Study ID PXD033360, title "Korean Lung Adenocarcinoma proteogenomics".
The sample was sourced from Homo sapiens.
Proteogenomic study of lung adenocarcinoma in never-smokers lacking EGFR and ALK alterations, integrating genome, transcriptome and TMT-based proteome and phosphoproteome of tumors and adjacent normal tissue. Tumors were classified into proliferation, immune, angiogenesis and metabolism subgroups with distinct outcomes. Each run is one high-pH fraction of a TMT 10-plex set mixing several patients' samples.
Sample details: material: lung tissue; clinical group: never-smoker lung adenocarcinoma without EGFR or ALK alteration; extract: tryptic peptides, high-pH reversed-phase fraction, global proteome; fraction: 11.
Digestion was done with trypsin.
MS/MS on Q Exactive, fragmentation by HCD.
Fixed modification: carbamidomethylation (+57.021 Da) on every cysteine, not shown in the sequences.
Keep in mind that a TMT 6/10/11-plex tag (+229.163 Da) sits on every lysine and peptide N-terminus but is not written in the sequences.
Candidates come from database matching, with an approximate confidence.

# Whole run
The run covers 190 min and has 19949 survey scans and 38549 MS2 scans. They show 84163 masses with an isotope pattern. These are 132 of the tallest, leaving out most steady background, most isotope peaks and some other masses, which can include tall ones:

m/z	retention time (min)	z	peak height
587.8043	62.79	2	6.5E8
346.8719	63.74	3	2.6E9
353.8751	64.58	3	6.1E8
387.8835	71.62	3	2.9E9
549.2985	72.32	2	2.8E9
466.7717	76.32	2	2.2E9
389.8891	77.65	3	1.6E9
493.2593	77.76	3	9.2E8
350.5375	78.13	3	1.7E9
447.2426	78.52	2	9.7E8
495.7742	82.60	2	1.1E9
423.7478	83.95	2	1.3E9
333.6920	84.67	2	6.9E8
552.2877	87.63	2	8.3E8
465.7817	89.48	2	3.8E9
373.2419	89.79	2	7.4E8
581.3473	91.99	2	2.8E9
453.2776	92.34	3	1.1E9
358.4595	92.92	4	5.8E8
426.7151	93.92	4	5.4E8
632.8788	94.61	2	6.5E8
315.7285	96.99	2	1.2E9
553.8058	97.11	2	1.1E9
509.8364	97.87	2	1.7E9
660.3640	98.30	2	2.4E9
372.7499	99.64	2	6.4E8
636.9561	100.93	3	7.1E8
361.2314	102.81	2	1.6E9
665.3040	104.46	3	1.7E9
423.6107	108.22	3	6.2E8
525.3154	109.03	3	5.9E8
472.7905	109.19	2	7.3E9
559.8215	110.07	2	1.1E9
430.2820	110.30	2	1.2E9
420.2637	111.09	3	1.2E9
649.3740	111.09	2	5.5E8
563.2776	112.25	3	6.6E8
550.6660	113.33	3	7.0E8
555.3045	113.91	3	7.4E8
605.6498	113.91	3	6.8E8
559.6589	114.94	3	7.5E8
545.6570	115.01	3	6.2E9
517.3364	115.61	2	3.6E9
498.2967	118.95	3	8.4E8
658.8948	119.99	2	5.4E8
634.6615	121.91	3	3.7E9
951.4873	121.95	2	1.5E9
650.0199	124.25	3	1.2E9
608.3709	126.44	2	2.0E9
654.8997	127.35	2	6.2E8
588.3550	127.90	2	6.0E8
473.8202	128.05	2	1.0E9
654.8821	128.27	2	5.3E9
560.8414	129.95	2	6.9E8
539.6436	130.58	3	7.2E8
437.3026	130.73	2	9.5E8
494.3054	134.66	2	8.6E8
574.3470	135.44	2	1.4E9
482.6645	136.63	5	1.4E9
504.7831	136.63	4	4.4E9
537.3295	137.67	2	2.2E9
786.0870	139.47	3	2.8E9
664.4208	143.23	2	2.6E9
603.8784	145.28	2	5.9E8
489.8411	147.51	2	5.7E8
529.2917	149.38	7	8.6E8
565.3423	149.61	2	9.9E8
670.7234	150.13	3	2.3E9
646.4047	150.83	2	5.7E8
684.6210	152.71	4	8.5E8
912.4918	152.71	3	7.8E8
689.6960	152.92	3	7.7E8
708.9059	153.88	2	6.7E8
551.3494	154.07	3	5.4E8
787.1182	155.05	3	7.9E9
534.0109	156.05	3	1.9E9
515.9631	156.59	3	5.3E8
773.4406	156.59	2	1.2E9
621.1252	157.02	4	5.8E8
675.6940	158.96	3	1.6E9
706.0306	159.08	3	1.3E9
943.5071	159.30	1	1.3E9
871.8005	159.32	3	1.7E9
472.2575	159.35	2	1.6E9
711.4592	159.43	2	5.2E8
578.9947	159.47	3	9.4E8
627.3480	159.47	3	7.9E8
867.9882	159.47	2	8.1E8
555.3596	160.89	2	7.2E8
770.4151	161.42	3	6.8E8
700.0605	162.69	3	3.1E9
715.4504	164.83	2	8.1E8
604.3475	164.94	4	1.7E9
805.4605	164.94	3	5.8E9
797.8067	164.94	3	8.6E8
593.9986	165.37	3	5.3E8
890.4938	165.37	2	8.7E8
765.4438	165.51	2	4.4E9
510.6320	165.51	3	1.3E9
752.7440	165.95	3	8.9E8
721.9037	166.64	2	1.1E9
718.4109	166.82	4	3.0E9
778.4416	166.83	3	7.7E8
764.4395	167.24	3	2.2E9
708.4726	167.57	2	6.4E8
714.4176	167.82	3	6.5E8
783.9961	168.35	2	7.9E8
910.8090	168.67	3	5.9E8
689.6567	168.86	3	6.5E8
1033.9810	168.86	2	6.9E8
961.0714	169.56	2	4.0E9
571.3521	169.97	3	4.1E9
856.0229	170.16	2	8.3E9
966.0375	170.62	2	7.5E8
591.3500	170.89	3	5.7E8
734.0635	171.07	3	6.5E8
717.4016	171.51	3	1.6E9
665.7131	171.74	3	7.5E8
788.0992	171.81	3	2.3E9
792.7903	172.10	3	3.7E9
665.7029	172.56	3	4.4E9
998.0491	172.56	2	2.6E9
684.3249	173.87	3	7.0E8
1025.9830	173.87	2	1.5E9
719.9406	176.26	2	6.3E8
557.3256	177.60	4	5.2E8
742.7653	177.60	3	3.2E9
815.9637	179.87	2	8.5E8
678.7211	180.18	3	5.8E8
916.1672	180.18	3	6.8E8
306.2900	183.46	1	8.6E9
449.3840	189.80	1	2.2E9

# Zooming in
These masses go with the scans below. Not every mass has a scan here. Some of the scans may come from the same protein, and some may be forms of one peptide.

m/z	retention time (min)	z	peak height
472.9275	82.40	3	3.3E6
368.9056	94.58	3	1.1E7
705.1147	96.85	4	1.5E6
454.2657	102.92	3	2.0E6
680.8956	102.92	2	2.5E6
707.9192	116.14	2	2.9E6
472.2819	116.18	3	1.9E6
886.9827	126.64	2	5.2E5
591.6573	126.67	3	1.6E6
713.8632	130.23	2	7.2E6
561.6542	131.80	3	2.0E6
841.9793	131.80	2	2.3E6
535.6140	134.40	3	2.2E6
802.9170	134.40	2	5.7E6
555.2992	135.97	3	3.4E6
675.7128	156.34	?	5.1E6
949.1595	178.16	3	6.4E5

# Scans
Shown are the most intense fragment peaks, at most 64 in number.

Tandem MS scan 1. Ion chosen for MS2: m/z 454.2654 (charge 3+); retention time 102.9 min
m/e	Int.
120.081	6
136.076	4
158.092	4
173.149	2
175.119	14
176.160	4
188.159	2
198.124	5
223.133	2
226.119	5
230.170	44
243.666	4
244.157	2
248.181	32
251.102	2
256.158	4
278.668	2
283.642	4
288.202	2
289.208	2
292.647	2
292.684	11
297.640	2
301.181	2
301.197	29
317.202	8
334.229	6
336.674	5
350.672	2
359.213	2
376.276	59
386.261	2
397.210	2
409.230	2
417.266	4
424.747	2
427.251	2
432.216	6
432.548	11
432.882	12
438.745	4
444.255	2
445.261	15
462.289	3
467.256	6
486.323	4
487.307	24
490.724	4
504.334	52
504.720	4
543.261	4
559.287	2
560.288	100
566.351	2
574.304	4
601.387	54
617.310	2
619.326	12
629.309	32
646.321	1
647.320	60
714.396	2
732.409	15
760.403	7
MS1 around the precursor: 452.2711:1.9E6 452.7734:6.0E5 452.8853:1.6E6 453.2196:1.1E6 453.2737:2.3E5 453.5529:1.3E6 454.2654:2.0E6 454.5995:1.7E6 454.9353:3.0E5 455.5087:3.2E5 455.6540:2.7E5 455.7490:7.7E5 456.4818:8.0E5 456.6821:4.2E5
Labelled peaks:
376.276	y1
504.334	y2
601.387	y3
301.197	y3²⁺
317.202	b1
445.261	b2
560.288	b3
647.320	b4
760.403	b5
486.323	y2-H2O
487.307	y2-NH3
244.157	y2-NH3²⁺
292.684	y3-NH3²⁺
427.251	b2-H2O
543.261	b3-NH3
629.309	b4-H2O
289.208	a1
417.266	a2
619.326	a4
732.409	a5
198.124	internal PQ-CO
226.119	internal PQ
230.170	whole tag
Shortlist:
#1 SQDSLPQK	very strong, 99%

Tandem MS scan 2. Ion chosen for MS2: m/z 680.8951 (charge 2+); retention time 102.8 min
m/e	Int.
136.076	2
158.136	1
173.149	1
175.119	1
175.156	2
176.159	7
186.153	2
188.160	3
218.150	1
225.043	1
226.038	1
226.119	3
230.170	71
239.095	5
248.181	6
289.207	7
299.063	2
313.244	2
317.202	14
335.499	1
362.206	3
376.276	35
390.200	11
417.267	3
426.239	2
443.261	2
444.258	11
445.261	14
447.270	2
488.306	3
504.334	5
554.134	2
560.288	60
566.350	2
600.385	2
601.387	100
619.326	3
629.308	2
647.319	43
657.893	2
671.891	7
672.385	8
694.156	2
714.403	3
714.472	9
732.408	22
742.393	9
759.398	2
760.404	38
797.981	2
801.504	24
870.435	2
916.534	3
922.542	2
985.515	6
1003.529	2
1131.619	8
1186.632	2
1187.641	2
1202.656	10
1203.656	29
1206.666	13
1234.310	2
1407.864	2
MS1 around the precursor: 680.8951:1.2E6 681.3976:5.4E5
Same neutral mass as scan 1, in a different charge state and at about the same time. Recurring here: scan 1's b1, b2, b3, b4, b5, y1, y2 and y3.
Labelled peaks:
376.276	y1
504.334	y2
601.387	y3
714.472	y4
801.504	y5
916.534	y6
317.202	b1
445.261	b2
560.288	b3
647.319	b4
760.404	b5
985.515	b7
629.308	b4-H2O
742.393	b5-H2O
289.207	a1
417.267	a2
619.326	a4
732.408	a5
671.891	precursor-H2O²⁺
672.385	precursor-NH3²⁺
226.119	internal PQ
230.170	whole tag
Shortlist:
#1 SQDSLPQK	very strong, 99%

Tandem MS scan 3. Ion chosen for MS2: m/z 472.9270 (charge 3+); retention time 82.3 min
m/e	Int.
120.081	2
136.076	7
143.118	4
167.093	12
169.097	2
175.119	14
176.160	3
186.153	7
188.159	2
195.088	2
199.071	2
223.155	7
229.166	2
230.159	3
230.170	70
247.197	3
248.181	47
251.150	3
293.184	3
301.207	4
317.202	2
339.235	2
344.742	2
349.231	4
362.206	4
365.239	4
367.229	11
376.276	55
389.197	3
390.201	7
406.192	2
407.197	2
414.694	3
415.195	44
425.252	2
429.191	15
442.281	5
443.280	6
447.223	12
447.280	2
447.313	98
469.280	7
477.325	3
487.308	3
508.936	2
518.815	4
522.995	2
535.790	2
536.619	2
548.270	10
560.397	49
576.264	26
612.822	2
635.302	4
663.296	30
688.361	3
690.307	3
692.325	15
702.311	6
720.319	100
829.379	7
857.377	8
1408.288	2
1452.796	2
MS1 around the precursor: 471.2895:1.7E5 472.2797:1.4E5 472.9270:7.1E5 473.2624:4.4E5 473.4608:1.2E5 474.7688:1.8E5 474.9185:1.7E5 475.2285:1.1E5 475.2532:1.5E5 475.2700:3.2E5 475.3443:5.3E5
Labelled peaks:
376.276	y1
447.313	y2
560.397	y3
349.231	y4²⁺
390.201	b1
447.223	b2
576.264	b3
663.296	b4
720.319	b5
857.377	b6
429.191	b6²⁺
702.311	b5-H2O
362.206	a1
548.270	a3
635.302	a4
692.325	a5
829.379	a6
167.093	internal GH-CO
195.088	internal GH
223.155	internal HL-CO
251.150	internal HL
230.170	whole tag
Shortlist:
#1 CGESGHLAK	very strong, 99%

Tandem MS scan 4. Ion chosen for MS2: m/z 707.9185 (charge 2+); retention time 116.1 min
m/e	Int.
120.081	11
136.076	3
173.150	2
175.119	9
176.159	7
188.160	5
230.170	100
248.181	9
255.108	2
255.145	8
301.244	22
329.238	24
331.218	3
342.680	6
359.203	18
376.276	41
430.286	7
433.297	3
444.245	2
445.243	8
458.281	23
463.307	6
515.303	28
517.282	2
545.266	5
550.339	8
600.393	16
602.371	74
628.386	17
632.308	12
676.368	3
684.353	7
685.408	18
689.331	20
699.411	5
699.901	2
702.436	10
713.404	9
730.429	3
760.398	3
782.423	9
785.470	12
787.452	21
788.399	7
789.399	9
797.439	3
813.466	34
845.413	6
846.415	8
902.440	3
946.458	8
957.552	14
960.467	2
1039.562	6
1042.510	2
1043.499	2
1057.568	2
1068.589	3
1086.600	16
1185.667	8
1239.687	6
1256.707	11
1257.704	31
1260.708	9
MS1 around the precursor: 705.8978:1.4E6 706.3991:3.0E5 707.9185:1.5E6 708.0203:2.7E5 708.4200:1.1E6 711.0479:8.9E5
Labelled peaks:
376.276	y1
602.371	y3
730.429	y4
787.452	y5
957.552	y7
1086.600	y8
329.238	b1
458.281	b2
515.303	b3
628.386	b4
685.408	b5
813.466	b6
1039.562	b8
713.404	y4-NH3
1068.589	y8-H2O
301.244	a1
430.286	a2
600.393	a4
785.470	a6
699.411	precursor-NH3²⁺
230.170	whole tag
Shortlist:
#1 VEGIGQPEK	very strong, 99%

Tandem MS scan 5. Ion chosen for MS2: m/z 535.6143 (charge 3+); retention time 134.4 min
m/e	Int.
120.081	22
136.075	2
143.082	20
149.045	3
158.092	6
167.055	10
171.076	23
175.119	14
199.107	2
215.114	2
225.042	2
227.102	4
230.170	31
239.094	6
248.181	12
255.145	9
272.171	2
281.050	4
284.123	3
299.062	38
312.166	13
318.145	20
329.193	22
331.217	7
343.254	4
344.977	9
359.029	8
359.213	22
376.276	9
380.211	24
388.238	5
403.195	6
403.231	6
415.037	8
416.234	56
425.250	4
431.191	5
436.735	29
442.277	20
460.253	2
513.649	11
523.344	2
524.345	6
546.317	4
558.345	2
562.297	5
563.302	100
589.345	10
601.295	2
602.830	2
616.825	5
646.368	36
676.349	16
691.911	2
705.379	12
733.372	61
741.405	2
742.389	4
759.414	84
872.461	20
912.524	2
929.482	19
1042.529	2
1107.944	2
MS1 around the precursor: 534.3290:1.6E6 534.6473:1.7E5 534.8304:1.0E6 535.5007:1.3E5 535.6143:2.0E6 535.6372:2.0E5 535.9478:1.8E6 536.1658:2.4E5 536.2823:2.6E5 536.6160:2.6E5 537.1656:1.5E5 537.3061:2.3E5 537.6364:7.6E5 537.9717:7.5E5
Labelled peaks:
175.119	y1
272.171	y2
329.193	y3
442.277	y4
589.345	y5
646.368	y6
759.414	y7
380.211	y7²⁺
872.461	y8
436.735	y8²⁺
929.482	y9
1042.529	y10
359.213	b1
416.234	b2
563.302	b3
676.349	b4
733.372	b5
158.092	y1-NH3
255.145	y2-NH3
312.166	y3-NH3
425.250	y4-NH3
742.389	y7-NH3
331.217	a1
388.238	a2
705.379	a5
143.082	internal P(+15.99)G-CO
171.076	internal P(+15.99)G
199.107	internal P(+15.99)P(+15.99)-CO
227.102	internal P(+15.99)P(+15.99)
284.123	internal P(+15.99)GP(+15.99)
318.145	internal GFP(+15.99)
431.191	internal FP(+15.99)GP(+15.99)
601.295	internal P(+15.99)P(+15.99)GFIG
120.081	F immonium
230.170	whole tag
Shortlist:
#1 EGFP(+15.99)GP(+15.99)P(+15.99)GFIGPR	strong, 90%

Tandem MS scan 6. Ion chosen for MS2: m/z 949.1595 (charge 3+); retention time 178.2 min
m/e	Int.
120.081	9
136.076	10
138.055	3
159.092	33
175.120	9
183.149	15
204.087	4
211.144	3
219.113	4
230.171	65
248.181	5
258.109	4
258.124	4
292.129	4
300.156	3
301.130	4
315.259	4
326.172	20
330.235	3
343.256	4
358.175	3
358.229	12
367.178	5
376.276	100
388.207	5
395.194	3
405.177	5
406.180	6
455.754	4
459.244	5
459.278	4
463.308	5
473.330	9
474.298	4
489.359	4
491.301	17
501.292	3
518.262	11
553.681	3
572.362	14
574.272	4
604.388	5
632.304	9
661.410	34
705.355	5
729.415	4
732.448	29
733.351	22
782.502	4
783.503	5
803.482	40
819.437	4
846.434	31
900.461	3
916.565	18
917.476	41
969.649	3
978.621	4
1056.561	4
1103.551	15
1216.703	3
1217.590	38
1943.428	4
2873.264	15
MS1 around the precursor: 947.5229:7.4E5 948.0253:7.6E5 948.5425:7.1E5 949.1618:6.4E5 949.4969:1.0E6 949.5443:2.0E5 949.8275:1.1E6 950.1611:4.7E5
Labelled peaks:
376.276	y1
491.301	y2
604.388	y3
661.410	y4
732.448	y5
803.482	y6
916.565	y7
1216.703	y9
358.229	b1
518.262	b2
632.304	b3
733.351	b4
846.434	b5
917.476	b6
1103.551	b7
1217.590	b8
330.235	a1
705.355	a4
183.149	internal PL-CO
211.144	internal PL
258.124	internal AW
301.130	internal WN
326.172	internal PLD
159.092	W immonium
230.171	whole tag
Shortlist:
#1 QCNTLAWNPLDSNWLAAGLDK	very strong, 99%

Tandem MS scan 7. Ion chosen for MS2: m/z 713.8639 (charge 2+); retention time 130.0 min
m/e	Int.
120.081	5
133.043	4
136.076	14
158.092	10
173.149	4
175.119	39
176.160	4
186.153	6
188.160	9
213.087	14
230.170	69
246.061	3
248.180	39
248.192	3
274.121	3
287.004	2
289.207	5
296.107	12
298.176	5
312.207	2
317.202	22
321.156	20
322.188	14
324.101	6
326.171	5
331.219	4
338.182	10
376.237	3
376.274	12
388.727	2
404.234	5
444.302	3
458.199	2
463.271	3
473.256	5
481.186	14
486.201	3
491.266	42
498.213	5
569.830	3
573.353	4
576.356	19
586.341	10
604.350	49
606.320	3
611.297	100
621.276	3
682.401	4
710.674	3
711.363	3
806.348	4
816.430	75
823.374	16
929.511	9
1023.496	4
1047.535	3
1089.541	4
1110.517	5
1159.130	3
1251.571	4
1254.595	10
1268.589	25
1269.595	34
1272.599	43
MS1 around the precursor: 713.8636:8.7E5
Labelled peaks:
175.119	y1
338.182	y2
498.213	y3
611.297	y4
823.374	y6
1023.496	y8
1110.517	y9
317.202	b1
404.234	b2
491.266	b3
604.350	b4
816.430	b6
929.511	b7
1089.541	b8
158.092	y1-NH3
321.156	y2-NH3
481.186	y3-NH3
806.348	y6-NH3
473.256	b3-H2O
586.341	b4-H2O
289.207	a1
376.237	a2
463.271	a3
576.356	a4
213.087	internal PD
274.121	internal IC
296.107	internal CY-CO
298.176	internal SLP
324.101	internal CY
326.171	internal LPD
486.201	internal PDIC
133.043	C(cam) immonium
136.076	Y immonium
230.170	whole tag
Shortlist:
#1 SSSLPDICYR	very strong, 99%

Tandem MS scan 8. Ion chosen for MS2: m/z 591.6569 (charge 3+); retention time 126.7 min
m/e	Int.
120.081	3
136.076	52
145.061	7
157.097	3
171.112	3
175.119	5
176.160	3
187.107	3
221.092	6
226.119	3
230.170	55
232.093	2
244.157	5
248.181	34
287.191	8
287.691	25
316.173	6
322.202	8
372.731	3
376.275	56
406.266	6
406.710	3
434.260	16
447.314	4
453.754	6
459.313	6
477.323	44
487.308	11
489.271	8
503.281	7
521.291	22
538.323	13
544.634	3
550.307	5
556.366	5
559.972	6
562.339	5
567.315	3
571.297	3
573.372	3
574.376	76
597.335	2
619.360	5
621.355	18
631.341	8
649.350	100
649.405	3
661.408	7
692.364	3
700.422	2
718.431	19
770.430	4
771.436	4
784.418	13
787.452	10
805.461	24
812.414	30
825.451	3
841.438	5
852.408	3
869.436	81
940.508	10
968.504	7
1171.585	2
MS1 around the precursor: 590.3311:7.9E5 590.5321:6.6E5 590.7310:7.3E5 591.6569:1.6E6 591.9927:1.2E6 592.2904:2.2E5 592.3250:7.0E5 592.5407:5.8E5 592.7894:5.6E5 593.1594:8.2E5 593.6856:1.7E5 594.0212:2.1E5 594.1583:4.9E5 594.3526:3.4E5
Labelled peaks:
376.275	y1
477.323	y2
574.376	y3
287.691	y3²⁺
661.408	y4
718.431	y5
805.461	y6
287.191	b1
434.260	b2
521.291	b3
649.350	b4
812.414	b5
869.436	b6
968.504	b7
459.313	y2-H2O
556.366	y3-H2O
322.202	y4-H2O²⁺
700.422	y5-H2O
787.452	y6-H2O
503.281	b3-H2O
631.341	b4-H2O
852.408	b6-NH3
406.266	a2
621.355	a4
784.418	a5
841.438	a6
940.508	a7
145.061	internal SG
157.097	internal GV
187.107	internal VS
221.092	internal YG
232.093	internal SGS
120.081	F immonium
136.076	Y immonium
230.170	whole tag
Shortlist:
#1 GFSQYGVSGSPTK	very strong, 99%

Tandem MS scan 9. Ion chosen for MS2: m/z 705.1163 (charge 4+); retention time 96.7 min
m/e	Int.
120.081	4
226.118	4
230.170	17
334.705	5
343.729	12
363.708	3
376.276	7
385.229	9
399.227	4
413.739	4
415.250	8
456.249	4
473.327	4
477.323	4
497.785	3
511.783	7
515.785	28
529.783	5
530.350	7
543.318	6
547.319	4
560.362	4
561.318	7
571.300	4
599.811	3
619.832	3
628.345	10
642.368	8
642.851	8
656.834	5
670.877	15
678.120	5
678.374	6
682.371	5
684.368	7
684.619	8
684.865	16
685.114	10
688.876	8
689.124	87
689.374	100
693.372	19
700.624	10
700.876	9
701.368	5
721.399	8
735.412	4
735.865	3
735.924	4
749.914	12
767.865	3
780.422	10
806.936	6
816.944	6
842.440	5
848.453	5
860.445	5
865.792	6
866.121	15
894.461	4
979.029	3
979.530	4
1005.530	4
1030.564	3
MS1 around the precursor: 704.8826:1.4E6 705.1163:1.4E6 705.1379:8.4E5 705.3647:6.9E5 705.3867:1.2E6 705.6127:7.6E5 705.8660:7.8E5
Labelled peaks:
376.276	y1
473.327	y2
530.350	y3
343.729	y4²⁺
543.318	y9²⁺
642.368	y11²⁺
670.877	y12²⁺
721.399	y13²⁺
806.936	y15²⁺
363.708	b5²⁺
456.249	b7²⁺
529.783	b8²⁺
767.865	b13²⁺
894.461	b7-NH3
120.081	F immonium
230.170	whole tag
Shortlist:
#1 GPRGEQGFM(+15.99)GNTGPTGAVGDRGPK	very strong, 99%

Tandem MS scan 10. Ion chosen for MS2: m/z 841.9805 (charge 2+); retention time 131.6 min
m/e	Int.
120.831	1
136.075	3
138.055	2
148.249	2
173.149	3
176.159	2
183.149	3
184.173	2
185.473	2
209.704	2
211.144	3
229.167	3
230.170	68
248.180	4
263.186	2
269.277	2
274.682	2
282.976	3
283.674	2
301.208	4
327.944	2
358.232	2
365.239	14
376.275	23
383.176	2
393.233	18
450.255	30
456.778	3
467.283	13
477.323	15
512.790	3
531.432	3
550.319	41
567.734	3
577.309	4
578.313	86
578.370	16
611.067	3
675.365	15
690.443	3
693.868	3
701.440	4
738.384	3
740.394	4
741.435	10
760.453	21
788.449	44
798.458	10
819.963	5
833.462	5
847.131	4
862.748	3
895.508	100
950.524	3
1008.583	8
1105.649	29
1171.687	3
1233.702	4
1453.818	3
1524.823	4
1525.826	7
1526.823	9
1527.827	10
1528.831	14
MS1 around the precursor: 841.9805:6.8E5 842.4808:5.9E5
Labelled peaks:
376.275	y1
477.323	y2
578.370	y3
741.435	y4
798.458	y5
895.508	y6
1008.583	y7
1105.649	y8
1233.702	y9
393.233	b1
450.255	b2
578.313	b3
675.365	b4
788.449	b5
365.239	a1
550.319	a3
760.453	a5
833.462	precursor-NH3²⁺
183.149	internal PL-CO
211.144	internal PL
136.075	Y immonium
230.170	whole tag
Shortlist:
#1 YGQPLPGYTTK	very strong, 99%

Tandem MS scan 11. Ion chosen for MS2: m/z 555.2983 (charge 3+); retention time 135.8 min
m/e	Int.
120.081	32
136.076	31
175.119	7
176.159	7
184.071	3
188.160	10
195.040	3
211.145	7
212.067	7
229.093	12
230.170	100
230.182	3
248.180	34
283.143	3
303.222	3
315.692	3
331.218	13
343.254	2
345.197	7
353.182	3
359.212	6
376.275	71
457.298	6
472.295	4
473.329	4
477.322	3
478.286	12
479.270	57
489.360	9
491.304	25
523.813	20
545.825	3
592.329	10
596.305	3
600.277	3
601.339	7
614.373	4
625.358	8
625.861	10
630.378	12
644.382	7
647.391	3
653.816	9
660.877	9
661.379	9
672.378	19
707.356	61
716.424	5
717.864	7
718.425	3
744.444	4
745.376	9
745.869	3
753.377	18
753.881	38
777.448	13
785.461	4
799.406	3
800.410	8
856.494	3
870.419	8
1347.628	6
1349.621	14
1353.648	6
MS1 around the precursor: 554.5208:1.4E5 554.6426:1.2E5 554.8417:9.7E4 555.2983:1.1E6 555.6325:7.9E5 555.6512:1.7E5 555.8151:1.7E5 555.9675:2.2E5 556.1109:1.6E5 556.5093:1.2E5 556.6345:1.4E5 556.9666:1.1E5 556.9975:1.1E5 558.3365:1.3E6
Labelled peaks:
376.275	y1
491.304	y2
479.270	y5²⁺
331.218	b1
478.286	b2
592.329	b3
707.356	b4
870.419	b5
630.378	y3-NH3
315.692	y3-NH3²⁺
777.448	y4-NH3
303.222	a1
120.081	F immonium
136.076	Y immonium
230.170	whole tag
Shortlist:
#1 TFNDYFRDK	very strong, 99%

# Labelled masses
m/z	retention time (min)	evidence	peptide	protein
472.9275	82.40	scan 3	CGESGHLAK	CNBP
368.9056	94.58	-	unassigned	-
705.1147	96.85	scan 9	GPRGEQGFM(+15.99)GNTGPTGAVGDRGPK	COL4A2
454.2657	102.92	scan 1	SQDSLPQK	MAN2A1
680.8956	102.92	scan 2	SQDSLPQK	MAN2A1
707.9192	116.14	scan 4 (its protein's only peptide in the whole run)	VEGIGQPEK	SPRYD4 (rests on one peptide)
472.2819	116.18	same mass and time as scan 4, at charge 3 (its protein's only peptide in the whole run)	VEGIGQPEK	SPRYD4 (rests on one peptide)
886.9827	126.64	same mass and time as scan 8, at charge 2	GFSQYGVSGSPTK	MIOS
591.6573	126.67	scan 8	GFSQYGVSGSPTK	MIOS
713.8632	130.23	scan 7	SSSLPDICYR	CNBP
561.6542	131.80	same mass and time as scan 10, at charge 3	YGQPLPGYTTK	IGFBP3
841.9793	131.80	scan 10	YGQPLPGYTTK	IGFBP3
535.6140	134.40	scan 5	EGFP(+15.99)GP(+15.99)P(+15.99)GFIGPR	COL4A2
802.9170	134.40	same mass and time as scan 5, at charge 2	EGFP(+15.99)GP(+15.99)P(+15.99)GFIGPR	COL4A2
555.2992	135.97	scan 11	TFNDYFRDK	MAN2A1
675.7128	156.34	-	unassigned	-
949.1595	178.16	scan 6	QCNTLAWNPLDSNWLAAGLDK	MIOS

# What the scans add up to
- Scans 1, 2 and 11: 2 peptides of Alpha-mannosidase 2 (MAN2A1, Q16706). These scans cover residues 183-191 and 631-638 of its 1144 residues.
- Scans 3 and 7: 2 peptides of CCHC-type zinc finger nucleic acid binding protein (CNBP, P62633). These scans cover residues 47-65 of its 177 residues.
- Scans 5 and 9: 2 peptides of Collagen alpha-2(IV) chain (COL4A2, P08572). These scans cover residues 728-740 and 1347-1370 of its 1712 residues.
- Scans 6 and 8: 2 peptides of GATOR2 complex protein MIOS (MIOS, Q9NXC5). These scans cover residues 115-135 and 757-769 of its 875 residues.